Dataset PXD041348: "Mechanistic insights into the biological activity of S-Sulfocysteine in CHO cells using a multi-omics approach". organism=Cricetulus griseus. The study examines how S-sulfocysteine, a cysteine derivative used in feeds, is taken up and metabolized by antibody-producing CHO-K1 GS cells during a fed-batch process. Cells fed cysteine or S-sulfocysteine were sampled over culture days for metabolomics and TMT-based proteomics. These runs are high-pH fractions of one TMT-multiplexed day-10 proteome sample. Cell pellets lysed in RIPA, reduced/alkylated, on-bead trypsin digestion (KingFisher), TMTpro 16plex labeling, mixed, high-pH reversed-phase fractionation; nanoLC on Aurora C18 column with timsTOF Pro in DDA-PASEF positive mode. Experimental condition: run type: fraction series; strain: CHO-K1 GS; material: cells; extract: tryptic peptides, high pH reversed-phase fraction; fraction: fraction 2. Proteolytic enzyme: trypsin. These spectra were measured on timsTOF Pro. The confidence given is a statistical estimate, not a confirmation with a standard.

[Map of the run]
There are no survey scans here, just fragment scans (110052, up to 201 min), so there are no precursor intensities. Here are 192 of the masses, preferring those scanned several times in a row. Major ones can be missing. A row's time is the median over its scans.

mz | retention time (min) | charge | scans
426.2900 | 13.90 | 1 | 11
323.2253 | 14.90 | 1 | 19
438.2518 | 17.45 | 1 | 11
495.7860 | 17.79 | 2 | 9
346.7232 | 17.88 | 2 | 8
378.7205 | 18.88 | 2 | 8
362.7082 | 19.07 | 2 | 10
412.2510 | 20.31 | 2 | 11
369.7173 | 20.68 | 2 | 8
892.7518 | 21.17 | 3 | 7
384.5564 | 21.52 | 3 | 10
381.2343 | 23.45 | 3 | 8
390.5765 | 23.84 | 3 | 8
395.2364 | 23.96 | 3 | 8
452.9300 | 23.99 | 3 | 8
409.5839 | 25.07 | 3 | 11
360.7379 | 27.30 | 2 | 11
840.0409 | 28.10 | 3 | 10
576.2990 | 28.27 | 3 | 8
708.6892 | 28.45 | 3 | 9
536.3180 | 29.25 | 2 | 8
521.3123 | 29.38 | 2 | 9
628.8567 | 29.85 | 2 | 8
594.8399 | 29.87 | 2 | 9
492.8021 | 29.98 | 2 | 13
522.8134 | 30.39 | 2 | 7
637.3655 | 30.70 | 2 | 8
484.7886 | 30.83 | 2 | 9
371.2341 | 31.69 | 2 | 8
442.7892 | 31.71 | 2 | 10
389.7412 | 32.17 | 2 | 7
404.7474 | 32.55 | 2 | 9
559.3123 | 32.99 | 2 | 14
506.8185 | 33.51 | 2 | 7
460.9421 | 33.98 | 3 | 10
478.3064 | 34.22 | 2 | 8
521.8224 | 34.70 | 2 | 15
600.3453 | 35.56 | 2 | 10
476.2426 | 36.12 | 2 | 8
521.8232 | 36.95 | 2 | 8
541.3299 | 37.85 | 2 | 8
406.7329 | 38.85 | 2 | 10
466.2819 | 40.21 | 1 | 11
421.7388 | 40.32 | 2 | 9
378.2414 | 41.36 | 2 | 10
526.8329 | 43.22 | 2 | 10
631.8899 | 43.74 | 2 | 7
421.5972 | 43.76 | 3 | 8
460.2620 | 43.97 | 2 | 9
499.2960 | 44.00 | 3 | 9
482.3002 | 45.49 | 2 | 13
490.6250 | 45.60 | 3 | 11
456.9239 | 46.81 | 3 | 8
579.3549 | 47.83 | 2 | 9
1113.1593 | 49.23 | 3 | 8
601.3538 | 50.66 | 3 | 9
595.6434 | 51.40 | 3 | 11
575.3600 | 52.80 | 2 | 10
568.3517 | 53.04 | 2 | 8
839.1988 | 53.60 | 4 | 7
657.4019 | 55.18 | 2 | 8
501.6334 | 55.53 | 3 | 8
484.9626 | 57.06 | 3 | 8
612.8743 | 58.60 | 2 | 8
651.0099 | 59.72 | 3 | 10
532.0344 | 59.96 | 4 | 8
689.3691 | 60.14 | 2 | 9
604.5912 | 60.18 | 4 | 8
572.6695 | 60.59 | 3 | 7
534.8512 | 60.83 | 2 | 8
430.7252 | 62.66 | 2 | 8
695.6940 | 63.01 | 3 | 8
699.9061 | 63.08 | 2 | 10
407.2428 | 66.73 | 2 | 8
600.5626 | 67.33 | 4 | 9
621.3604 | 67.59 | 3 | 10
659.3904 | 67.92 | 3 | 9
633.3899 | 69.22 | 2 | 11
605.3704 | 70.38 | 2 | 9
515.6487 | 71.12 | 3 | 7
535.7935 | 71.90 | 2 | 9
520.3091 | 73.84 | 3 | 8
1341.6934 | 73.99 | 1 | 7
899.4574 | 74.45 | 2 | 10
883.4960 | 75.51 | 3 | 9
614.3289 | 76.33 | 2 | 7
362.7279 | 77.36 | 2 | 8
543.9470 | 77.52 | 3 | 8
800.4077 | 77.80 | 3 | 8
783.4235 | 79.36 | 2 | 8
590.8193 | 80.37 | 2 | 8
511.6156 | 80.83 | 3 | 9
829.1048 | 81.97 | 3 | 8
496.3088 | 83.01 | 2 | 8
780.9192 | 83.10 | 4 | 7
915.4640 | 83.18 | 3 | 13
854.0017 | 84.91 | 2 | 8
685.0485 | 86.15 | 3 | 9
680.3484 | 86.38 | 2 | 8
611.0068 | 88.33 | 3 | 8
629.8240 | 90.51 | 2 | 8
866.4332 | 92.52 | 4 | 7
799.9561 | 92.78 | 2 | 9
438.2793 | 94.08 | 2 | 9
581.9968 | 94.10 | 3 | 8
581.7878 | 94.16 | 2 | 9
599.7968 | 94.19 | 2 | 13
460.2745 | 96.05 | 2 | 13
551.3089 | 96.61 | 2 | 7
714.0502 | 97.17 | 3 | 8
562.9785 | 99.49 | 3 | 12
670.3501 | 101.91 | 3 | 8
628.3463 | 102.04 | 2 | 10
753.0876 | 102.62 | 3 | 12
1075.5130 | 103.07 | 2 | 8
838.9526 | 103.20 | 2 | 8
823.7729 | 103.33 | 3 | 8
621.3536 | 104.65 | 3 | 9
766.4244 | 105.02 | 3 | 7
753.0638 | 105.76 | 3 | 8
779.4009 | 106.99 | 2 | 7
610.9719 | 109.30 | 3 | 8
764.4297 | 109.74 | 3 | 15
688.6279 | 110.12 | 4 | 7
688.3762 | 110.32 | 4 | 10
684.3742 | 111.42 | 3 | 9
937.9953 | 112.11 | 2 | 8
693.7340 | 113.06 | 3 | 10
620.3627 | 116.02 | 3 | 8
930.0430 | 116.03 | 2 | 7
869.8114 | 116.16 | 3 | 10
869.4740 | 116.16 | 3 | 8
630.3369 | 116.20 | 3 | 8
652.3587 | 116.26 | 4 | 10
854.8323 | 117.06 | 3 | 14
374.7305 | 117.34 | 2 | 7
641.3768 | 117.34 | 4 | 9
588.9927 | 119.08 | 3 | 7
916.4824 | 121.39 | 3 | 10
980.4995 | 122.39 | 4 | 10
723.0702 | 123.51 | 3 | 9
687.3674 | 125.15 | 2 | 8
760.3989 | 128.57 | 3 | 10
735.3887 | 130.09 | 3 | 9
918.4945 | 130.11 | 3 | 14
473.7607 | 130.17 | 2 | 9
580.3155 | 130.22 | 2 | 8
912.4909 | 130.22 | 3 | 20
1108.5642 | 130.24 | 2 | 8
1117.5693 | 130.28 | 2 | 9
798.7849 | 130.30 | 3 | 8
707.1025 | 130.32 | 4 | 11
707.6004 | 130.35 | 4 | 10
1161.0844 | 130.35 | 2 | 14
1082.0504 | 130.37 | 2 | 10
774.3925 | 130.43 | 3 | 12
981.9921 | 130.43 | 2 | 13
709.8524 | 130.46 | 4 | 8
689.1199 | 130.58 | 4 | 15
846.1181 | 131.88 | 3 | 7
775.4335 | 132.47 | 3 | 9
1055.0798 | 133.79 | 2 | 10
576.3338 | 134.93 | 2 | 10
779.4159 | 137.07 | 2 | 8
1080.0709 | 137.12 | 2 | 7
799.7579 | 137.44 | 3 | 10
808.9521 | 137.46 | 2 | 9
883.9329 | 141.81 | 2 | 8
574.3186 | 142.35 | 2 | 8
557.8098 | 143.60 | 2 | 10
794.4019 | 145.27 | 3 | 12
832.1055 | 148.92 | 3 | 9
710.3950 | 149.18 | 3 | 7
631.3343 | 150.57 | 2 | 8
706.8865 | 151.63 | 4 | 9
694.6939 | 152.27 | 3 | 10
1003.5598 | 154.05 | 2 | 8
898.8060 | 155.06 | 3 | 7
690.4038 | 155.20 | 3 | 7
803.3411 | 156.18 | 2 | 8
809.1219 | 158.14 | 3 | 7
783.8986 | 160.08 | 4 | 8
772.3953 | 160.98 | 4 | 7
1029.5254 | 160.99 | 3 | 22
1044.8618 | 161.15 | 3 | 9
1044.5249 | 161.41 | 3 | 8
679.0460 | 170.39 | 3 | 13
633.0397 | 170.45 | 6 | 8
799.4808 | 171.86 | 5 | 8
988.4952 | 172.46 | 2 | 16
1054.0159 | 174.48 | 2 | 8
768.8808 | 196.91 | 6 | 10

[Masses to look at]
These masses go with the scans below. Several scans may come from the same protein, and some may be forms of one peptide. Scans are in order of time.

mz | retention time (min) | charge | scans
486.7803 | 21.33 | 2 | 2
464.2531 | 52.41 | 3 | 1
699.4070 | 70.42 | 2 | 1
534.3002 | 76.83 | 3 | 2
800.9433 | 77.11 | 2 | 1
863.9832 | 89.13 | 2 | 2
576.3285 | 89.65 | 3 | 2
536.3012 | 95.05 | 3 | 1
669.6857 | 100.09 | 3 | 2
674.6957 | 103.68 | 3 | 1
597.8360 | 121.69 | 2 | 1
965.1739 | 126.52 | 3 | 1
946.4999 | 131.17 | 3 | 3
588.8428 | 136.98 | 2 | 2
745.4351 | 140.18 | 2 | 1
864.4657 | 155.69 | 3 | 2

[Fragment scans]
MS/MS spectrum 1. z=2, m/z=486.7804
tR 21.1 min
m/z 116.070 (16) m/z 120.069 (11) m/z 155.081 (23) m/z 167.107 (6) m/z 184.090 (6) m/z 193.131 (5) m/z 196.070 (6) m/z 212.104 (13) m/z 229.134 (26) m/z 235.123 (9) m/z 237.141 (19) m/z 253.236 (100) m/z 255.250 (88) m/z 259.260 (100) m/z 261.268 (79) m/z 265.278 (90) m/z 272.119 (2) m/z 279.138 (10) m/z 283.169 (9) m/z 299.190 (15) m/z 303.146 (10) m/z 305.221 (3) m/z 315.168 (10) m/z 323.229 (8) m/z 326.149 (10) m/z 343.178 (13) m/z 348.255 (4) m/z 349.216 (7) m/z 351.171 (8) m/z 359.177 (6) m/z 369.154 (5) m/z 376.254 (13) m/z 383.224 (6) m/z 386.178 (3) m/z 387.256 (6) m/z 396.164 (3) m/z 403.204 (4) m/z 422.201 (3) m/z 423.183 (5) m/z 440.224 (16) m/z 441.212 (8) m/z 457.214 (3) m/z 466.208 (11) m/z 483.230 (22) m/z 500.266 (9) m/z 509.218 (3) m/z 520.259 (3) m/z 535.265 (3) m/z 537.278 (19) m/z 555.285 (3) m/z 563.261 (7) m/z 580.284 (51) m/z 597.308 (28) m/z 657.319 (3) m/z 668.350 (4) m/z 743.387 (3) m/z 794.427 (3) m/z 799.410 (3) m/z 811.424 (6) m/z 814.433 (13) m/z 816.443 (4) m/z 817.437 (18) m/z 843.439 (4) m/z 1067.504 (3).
Labelled peaks: a(1) 348.255, b(1) 376.254, y(4)-NH3 386.178, y(4) 403.204, y(5)-NH3 483.230, y(5) 500.266, y(6)-NH3 580.284, y(6) 597.308
Top hit: [+304.2071]-APPGGNR - 90%

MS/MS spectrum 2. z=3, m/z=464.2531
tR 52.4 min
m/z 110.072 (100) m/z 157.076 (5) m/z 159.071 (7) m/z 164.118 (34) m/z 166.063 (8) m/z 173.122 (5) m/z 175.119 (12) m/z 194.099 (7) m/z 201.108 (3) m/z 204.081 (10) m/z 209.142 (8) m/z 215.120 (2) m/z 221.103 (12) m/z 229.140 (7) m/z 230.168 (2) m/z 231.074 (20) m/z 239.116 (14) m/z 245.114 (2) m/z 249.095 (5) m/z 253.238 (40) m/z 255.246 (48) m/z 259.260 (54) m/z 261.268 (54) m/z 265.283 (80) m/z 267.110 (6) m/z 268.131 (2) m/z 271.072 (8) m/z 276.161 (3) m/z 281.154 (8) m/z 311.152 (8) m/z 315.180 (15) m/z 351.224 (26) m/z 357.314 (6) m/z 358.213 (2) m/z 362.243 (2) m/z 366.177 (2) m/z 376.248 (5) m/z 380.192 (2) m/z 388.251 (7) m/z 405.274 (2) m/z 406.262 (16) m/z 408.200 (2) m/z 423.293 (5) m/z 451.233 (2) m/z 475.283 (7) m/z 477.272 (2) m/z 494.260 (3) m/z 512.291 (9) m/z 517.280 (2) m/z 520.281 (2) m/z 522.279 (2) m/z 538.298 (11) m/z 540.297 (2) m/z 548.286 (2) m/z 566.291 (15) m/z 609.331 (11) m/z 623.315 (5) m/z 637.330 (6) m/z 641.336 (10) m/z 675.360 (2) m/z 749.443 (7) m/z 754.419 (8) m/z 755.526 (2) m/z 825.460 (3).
Labelled peaks: imm(H) 110.072, y(1) 175.119, int(EHV) 366.177, int(LEH) 380.192, b(1) 406.262, int(ALEH) 451.233, y(4) 512.291, a(2) 538.298, b(2)-H2O 548.286, b(2) 566.291, a(3) 609.331, b(3) 637.330, y(5) 641.336, y(6) 754.419, y(7) 825.460
Top hit: [+304.2071]-TC[+57.0215]ALEHVTR - 99%

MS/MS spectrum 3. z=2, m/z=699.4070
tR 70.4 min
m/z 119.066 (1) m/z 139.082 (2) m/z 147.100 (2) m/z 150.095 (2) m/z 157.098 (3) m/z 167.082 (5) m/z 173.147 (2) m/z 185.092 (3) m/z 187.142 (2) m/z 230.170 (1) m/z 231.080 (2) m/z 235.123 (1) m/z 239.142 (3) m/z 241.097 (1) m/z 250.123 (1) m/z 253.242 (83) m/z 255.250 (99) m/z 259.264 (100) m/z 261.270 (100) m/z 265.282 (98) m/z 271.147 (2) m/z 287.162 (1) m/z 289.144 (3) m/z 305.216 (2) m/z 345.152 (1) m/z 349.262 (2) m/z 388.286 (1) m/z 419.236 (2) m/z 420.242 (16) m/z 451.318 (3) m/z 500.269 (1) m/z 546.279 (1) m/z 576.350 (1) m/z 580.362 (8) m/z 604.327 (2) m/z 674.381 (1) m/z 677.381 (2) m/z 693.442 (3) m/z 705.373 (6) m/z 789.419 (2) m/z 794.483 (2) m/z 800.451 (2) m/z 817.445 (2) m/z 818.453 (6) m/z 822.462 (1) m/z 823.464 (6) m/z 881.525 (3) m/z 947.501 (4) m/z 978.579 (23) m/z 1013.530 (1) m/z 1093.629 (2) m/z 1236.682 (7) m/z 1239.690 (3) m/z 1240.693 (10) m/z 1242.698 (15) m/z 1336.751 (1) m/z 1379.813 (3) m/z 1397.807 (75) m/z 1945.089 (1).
Labelled peaks: cleaved tag 305.216, b(1) 420.242, y(1) 451.318, y(2) 580.362, b(3) 604.327, a(4) 677.381, y(3) 693.442, b(4) 705.373, y(4) 794.483, b(5)-H2O 800.451, b(5) 818.453, y(5) 881.525, b(6) 947.501, y(6) 978.579, precursor 1397.807
Top hit: [+304.2071]-DPSTIEK[+304.2071] - 90%

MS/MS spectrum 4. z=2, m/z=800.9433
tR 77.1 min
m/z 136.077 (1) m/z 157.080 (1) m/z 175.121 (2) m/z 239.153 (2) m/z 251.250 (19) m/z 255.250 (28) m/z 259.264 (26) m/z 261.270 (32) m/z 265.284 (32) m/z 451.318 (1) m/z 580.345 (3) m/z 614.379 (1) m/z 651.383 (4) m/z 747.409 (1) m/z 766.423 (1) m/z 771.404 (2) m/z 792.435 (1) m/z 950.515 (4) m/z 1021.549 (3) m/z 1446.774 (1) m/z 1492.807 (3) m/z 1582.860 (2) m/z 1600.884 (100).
Labelled peaks: y(1) 451.318, b(2) 580.345, b(3) 651.383, y(4) 766.423, precursor-NH3²⁺ 792.435, y(6) 950.515, y(7) 1021.549, precursor 1600.884
Top hit: [+304.2071]-FQAPSGEEK[+304.2071] - 90%

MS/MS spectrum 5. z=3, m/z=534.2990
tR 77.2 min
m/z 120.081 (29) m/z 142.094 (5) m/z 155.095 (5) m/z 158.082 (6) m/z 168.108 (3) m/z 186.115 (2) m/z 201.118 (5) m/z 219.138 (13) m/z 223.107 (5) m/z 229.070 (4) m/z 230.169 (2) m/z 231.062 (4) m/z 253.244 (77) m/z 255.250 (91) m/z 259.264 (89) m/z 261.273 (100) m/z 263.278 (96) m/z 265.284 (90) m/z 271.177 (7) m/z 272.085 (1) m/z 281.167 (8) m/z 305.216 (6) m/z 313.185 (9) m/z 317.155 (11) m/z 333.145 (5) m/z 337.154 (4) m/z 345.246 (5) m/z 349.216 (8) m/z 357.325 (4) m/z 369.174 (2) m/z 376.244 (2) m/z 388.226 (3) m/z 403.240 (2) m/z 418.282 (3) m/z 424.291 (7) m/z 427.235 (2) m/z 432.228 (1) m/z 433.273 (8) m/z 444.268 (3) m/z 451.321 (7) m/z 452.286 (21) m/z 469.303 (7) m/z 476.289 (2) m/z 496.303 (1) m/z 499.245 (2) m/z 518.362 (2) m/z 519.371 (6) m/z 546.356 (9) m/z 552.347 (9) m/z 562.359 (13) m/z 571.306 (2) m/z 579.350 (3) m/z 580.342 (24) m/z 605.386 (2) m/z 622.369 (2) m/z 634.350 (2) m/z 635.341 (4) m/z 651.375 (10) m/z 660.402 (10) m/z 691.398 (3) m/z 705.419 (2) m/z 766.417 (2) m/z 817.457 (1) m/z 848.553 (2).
Same neutral mass as scan 4, in a different charge state and at about the same time. The peaks in common include that scan's b(2), b(3), y(1) and y(4).
Labelled peaks: imm(F) 120.081, cleaved tag 305.216, a(1) 424.291, y(5)²⁺ 427.235, y(1) 451.321, b(1) 452.286, a(2) 552.347, y(2)-H2O 562.359, b(2) 580.342, b(3)-NH3 634.350, b(3) 651.375, y(3)-H2O 691.398, y(4) 766.417, b(5)-H2O 817.457
Top hit: [+304.2071]-FQAPSGEEK[+304.2071] - 90%

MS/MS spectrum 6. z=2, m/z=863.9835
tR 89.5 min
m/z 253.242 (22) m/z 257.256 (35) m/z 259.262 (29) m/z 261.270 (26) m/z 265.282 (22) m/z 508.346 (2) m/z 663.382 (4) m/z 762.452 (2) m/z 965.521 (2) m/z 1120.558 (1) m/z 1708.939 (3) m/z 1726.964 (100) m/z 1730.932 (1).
Labelled peaks: y(2) 508.346, b(3) 663.382, b(4) 762.452, y(7) 965.521, b(8) 1120.558, precursor 1726.964
Top hit: [+304.2071]-C[+57.0215]VVVGDDAVGK[+304.2071] - 90%

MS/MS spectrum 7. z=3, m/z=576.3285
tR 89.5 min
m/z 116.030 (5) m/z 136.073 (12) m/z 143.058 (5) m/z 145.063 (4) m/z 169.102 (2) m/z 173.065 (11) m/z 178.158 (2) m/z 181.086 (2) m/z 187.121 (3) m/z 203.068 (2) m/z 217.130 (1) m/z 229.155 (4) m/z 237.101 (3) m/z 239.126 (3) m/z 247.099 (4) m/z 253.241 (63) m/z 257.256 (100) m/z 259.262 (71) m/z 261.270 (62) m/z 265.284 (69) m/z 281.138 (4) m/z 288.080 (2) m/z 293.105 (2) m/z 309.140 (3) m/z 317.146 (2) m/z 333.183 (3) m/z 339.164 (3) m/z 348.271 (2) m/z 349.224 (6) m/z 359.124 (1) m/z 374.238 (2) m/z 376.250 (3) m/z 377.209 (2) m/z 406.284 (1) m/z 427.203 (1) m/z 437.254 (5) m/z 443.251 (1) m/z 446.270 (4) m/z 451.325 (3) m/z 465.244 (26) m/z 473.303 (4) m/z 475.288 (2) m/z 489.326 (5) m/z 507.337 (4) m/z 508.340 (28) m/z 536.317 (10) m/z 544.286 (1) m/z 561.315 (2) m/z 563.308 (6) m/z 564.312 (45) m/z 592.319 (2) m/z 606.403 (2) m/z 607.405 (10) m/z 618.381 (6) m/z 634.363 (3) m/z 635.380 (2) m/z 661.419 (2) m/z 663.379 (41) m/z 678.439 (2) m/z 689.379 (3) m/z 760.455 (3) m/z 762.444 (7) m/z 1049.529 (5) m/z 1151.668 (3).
Same neutral mass as scan 6, at another charge and at about the same time. The peaks in common include that scan's b(3), b(4) and y(2).
Labelled peaks: int(GDD) 288.080, a(1) 437.254, y(1) 451.325, b(1) 465.244, y(2) 508.340, a(2) 536.317, b(2) 564.312, y(3) 607.405, a(3) 635.380, y(4)-NH3 661.419, b(3) 663.379, y(4) 678.439, b(4) 762.444, b(7) 1049.529
Top hit: [+304.2071]-C[+57.0215]VVVGDDAVGK[+304.2071] - 99%

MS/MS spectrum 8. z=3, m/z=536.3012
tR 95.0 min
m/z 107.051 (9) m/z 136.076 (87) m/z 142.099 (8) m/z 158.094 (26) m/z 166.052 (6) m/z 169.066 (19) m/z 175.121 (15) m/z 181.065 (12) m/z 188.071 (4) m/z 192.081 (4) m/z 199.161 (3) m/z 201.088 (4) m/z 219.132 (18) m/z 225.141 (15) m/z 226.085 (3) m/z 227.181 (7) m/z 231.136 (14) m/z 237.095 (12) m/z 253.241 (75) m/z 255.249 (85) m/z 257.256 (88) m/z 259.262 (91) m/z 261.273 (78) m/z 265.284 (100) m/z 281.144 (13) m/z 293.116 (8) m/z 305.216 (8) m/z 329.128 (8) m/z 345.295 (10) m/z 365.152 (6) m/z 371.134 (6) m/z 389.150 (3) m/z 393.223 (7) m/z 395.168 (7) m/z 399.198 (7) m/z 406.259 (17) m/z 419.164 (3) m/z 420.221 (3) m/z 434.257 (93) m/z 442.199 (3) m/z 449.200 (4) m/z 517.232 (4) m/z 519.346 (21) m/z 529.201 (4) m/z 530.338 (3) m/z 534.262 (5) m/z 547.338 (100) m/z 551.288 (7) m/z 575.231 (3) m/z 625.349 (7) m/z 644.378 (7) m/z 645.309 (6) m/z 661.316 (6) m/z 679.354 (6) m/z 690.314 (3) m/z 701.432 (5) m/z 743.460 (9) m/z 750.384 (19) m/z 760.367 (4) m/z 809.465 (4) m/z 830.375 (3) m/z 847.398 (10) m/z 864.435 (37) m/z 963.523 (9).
Labelled peaks: imm(Y) 136.076, y(1)-NH3 158.094, y(1) 175.121, y(3)²⁺ 219.132, cleaved tag 305.216, a(1) 406.259, y(3)-NH3 420.221, b(1) 434.257, a(2) 519.346, y(4)-NH3 534.262, b(2) 547.338, y(4) 551.288, y(5) 679.354, b(4) 743.460, y(6) 750.384, y(7)-NH3 847.398, y(7) 864.435
Top hit: [+304.2071]-ELPVNAQNYVR - 99%

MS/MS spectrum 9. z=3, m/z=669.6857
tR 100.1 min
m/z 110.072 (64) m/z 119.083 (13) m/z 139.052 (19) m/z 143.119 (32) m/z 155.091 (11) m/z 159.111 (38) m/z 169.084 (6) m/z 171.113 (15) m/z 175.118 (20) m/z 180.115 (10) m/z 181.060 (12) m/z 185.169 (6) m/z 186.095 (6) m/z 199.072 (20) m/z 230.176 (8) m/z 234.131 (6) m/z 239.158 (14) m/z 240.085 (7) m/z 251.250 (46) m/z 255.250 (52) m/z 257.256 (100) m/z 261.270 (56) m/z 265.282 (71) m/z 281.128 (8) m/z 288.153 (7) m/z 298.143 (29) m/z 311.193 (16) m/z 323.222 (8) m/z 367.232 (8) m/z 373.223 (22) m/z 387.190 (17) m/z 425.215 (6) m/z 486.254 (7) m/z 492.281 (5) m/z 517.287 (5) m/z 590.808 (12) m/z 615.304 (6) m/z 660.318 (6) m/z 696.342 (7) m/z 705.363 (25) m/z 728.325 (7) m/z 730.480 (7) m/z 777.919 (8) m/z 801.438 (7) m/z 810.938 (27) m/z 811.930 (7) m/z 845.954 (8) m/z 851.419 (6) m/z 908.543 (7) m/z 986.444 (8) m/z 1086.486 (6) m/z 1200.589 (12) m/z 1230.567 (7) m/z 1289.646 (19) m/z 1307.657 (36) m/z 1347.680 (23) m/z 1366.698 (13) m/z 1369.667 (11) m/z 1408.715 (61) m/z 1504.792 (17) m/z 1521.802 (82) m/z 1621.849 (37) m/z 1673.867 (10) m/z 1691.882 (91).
Labelled peaks: none
Top hit: none found

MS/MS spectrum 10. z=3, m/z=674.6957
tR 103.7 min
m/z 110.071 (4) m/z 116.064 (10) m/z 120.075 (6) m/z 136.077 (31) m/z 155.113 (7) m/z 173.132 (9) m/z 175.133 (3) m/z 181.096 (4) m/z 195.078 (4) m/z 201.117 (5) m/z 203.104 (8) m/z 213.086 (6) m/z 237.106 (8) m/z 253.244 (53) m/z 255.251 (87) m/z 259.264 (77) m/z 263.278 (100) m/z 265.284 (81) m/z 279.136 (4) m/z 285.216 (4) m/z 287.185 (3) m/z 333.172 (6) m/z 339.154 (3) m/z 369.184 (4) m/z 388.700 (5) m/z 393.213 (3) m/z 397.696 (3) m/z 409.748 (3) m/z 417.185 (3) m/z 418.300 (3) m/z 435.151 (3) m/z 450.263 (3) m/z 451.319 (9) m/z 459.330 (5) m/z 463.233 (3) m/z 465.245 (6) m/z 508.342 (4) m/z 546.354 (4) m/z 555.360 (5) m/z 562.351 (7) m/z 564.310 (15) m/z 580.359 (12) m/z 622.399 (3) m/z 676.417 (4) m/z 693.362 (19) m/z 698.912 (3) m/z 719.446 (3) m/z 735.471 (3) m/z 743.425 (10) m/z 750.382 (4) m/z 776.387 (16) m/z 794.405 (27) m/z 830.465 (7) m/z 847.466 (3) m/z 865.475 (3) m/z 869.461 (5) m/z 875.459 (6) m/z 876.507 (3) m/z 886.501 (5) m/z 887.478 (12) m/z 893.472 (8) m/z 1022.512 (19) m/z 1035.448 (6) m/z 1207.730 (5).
Labelled peaks: imm(Y) 136.077, y(1) 451.319, b(1) 465.245, y(2)-H2O 562.351, b(2) 564.310, y(2) 580.359, b(3) 693.362, y(3) 743.425, b(4)-H2O 776.387, b(4) 794.405, y(4) 830.465, a(5) 865.475, y(5)-H2O 869.461, b(5)-H2O 875.459, y(5) 887.478, b(5) 893.472, b(6) 1022.512
Top hit: [+304.2071]-C[+57.0215]VETVELGSYEK[+304.2071] - 99%

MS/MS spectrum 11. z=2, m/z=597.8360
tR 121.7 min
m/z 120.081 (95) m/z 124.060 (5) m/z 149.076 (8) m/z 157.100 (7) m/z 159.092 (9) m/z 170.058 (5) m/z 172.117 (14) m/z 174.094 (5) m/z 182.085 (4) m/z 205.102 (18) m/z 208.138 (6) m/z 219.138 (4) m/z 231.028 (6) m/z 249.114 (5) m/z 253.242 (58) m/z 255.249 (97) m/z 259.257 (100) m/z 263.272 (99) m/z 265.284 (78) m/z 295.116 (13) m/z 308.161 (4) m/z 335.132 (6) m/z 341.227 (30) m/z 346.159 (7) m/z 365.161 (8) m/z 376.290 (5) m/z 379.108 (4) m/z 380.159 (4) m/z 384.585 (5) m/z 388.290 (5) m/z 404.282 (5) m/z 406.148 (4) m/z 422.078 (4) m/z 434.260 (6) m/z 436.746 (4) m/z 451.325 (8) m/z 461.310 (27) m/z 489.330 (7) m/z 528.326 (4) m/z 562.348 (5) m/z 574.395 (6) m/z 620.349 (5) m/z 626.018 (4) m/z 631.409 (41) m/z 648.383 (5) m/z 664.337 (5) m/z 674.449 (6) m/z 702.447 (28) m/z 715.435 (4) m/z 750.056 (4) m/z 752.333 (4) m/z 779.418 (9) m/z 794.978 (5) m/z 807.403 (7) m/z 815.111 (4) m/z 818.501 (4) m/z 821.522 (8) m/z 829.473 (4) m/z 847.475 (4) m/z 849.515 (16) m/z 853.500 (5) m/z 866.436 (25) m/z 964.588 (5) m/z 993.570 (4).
Labelled peaks: imm(F) 120.081, y(3) 346.159, a(1) 376.290, b(1) 404.282, b(2) 461.310, b(3) 574.395, b(4) 631.409, a(5) 674.449, b(5) 702.447, a(6) 821.522, b(6) 849.515
Top hit: [+304.2071]-VGIGAFPTE - 98%

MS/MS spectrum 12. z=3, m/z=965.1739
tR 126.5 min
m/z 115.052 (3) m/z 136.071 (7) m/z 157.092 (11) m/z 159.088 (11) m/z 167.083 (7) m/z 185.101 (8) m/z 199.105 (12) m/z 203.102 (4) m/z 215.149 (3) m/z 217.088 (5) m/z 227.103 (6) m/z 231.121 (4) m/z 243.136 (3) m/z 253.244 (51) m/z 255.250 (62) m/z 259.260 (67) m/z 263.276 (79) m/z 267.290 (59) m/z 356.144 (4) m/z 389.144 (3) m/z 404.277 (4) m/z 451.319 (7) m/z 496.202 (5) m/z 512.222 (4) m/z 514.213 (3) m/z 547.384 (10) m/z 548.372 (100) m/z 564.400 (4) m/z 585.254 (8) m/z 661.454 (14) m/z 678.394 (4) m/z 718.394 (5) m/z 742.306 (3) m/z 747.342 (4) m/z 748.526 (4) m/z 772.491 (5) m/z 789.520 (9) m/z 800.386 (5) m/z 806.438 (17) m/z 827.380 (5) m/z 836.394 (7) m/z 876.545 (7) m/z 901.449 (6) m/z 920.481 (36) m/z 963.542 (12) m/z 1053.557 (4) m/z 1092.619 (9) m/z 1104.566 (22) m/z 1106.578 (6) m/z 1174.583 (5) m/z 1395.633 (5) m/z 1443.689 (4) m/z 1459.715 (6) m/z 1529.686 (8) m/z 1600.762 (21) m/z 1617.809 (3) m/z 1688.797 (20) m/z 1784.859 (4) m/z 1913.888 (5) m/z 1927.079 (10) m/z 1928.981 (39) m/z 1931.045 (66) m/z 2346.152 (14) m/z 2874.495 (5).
Labelled peaks: int(PEE) 356.144, b(1) 404.277, y(1) 451.319, int(PEESA) 514.213, y(2) 548.372, int(PEESAA) 585.254, y(3) 661.454, y(4)-NH3 772.491, y(4) 789.520, b(4) 806.438, y(5) 876.545, b(5) 920.481, y(7) 1092.619, b(7) 1104.566, b(10) 1459.715, b(11)-NH3 1529.686, b(12)-NH3 1600.762, b(13) 1688.797, b(14)-NH3 1784.859, b(15)-NH3 1913.888, b(19) 2346.152
Top hit: [+304.2071]-VSWENPSPEESAALESSQLPK[+304.2071] - 99%

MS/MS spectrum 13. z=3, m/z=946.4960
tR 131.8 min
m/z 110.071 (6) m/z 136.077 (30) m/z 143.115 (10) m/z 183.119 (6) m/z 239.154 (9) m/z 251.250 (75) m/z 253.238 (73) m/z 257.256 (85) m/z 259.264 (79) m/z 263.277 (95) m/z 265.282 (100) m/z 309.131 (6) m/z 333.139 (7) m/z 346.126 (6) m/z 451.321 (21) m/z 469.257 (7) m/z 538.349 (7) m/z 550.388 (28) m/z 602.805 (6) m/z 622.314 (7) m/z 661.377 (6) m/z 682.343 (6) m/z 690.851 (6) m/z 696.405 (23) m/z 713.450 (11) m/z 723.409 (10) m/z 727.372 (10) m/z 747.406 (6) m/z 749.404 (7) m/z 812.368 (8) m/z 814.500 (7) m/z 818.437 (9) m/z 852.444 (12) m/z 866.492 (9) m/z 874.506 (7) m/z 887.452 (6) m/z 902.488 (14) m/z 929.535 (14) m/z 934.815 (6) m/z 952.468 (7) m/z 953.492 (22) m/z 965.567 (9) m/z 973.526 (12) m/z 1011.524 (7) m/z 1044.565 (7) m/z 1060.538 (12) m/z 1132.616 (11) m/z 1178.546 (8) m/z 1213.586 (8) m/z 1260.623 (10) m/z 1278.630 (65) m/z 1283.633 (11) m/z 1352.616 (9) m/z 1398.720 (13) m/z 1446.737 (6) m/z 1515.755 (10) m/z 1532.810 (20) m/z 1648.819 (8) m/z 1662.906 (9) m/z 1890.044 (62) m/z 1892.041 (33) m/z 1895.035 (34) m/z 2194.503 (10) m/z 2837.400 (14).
Labelled peaks: imm(Y) 136.077, y(1) 451.321, y(2) 550.388, y(3) 713.450, y(4) 814.500, b(5) 852.444, y(5) 929.535, b(6) 953.492, b(10)-H2O 1260.623, b(10) 1278.630, y(10) 1446.737
Top hit: [+304.2071]-YAPSETGPNGISAEVMDTYVK[+304.2071] - 90%

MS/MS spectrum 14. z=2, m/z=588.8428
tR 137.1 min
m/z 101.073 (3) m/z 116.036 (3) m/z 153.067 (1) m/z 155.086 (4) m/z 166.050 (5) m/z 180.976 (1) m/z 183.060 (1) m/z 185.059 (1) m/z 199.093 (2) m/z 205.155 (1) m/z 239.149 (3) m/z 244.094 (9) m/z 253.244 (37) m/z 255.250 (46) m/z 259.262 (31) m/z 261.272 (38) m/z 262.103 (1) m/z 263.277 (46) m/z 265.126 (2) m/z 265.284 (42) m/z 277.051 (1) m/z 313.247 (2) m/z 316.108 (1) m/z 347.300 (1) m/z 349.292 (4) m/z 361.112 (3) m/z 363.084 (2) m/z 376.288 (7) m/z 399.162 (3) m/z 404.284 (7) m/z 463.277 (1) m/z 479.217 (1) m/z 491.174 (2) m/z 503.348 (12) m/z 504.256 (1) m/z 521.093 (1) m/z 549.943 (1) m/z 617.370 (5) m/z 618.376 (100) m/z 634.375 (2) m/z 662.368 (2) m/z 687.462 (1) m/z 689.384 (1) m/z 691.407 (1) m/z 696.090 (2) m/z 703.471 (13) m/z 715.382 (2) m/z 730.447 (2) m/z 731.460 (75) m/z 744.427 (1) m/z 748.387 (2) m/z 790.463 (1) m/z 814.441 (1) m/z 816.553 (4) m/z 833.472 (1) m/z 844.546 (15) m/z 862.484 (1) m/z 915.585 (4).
Labelled peaks: y(1)-H2O 116.036, y(2)-H2O 244.094, y(2) 262.103, y(3)-NH3 316.108, a(1) 376.288, b(1) 404.284, b(2) 503.348, b(3) 618.376, a(4) 703.471, b(4) 731.460, a(5) 816.553, b(5) 844.546, b(6) 915.585
Top hit: [+304.2071]-VVDLLAQD - 95%

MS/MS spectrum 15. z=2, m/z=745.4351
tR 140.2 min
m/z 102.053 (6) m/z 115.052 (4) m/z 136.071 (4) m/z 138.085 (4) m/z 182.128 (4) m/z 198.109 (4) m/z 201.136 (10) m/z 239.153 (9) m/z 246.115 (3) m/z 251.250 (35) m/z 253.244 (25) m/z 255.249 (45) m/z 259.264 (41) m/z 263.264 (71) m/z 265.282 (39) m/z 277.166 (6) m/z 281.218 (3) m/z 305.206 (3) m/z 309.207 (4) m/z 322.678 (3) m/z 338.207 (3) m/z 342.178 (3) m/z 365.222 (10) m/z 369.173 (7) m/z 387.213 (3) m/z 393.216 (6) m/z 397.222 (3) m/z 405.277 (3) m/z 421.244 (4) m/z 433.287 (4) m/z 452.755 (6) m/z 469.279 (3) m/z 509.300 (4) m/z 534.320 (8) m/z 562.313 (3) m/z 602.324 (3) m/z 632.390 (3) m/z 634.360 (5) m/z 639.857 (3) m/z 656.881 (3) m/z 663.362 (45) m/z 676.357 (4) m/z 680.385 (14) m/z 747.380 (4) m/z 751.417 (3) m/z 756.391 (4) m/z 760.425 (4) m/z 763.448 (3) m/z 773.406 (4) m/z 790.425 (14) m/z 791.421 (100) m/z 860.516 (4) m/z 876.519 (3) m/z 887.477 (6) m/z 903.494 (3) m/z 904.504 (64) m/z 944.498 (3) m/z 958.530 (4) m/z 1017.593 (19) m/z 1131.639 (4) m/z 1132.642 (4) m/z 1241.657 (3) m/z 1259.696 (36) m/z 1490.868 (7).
Labelled peaks: int(NQV) 342.178, a(1) 405.277, int(QLLN) 469.279, b(2) 534.320, b(3) 663.362, b(4)-H2O 773.406, b(4) 791.421, b(5)-NH3 887.477, b(5) 904.504, b(6) 1017.593, b(7) 1131.639, b(7) M+1 1132.642, b(8) 1259.696
Top hit: [+304.2071]-QTEQLLNQVL - 90%

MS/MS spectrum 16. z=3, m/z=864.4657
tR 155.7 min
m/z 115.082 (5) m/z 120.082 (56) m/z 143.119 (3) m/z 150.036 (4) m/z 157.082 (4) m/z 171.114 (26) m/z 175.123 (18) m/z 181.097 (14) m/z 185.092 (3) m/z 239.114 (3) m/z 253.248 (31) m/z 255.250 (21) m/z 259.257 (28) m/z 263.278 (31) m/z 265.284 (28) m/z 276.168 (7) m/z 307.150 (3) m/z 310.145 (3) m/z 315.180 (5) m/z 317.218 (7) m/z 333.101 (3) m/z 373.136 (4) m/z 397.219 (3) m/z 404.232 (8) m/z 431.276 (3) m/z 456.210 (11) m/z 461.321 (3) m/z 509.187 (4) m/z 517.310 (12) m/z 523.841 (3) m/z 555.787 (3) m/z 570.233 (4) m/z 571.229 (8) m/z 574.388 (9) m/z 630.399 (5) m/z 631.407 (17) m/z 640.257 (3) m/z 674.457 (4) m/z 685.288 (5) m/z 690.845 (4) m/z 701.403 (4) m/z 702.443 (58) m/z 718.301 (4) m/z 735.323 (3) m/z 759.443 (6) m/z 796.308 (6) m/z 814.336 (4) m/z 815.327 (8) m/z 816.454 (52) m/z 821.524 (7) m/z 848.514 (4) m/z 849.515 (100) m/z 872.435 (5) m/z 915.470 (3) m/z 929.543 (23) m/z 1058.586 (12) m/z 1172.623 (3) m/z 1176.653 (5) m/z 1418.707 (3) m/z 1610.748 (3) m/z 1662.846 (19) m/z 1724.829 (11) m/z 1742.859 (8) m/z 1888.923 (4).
Compared with scan 11, this peptide measures about 1396.72 Da heavier. Shared peaks include scan 11's b(3), b(4), b(5) and b(6). Shifted by that mass: that scan's y(3) to 1742.859 (y(15) here).
Labelled peaks: imm(F) 120.082, int(GI-CO) 143.119, int(GI) 171.114, y(2) 276.168, int(EQD) 373.136, y(3) 404.232, int(PTEQ) 456.210, y(4) 517.310, b(3) 574.388, y(5) 630.399, b(4) 631.407, a(5) 674.457, b(5) 702.443, y(6) 759.443, y(7) 816.454, a(6) 821.524, b(6) 849.515, y(8) 929.543, y(9) 1058.586, y(10) 1172.623, b(9) 1176.653, b(13) 1662.846, y(15)-H2O 1724.829, y(15) 1742.859
Top hit: [+304.2071]-VGIGAFPTEQDNEIGELLQTR - 90%

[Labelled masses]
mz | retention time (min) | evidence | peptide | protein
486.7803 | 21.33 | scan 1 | [+304.2071]-APPGGNR | ADSS
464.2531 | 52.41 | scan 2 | [+304.2071]-TC[+57.0215]ALEHVTR | Plekho2
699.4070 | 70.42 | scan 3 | [+304.2071]-DPSTIEK[+304.2071] | Cdc42
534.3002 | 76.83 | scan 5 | [+304.2071]-FQAPSGEEK[+304.2071] | Plekho2
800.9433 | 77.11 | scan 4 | [+304.2071]-FQAPSGEEK[+304.2071] | Plekho2
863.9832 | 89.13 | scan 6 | [+304.2071]-C[+57.0215]VVVGDDAVGK[+304.2071] | a variant or close relative of Cdc42
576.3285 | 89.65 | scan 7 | [+304.2071]-C[+57.0215]VVVGDDAVGK[+304.2071] | a variant or close relative of Cdc42
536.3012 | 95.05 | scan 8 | [+304.2071]-ELPVNAQNYVR | ADSS
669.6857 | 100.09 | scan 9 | unknown | -
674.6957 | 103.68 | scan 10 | [+304.2071]-C[+57.0215]VETVELGSYEK[+304.2071] | Plekho2
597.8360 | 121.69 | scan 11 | [+304.2071]-VGIGAFPTE | ADSS
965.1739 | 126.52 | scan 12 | [+304.2071]-VSWENPSPEESAALESSQLPK[+304.2071] | Plekho2
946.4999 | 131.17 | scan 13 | [+304.2071]-YAPSETGPNGISAEVMDTYVK[+304.2071] | Pik3c3
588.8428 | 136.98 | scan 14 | [+304.2071]-VVDLLAQD | ADSS
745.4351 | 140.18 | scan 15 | [+304.2071]-QTEQLLNQVL | Plekho2
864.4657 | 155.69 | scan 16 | [+304.2071]-VGIGAFPTEQDNEIGELLQTR | ADSS

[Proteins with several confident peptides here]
- Scans 1, 8, 11, 14 and 16: 5 peptides of Adenylosuccinate synthetase isozyme 2 (ADSS, V5QSN9). These scans cover residues 23-29, 46-53, 304-324 and 420-430 of its 456 residues.
- Scans 2, 4, 5, 10, 12 and 15: 5 peptides of Pleckstrin homology domain containing, family O member 2 (Plekho2, A0A3L7HVZ0). These scans cover residues 59-70, 99-107, 134-142, 272-292 and 431-440 of its 499 residues.
- Scans 3, 6 and 7: 2 peptides of Cell division control protein 42 homolog (Cdc42, G3HIM4) or of its close relatives.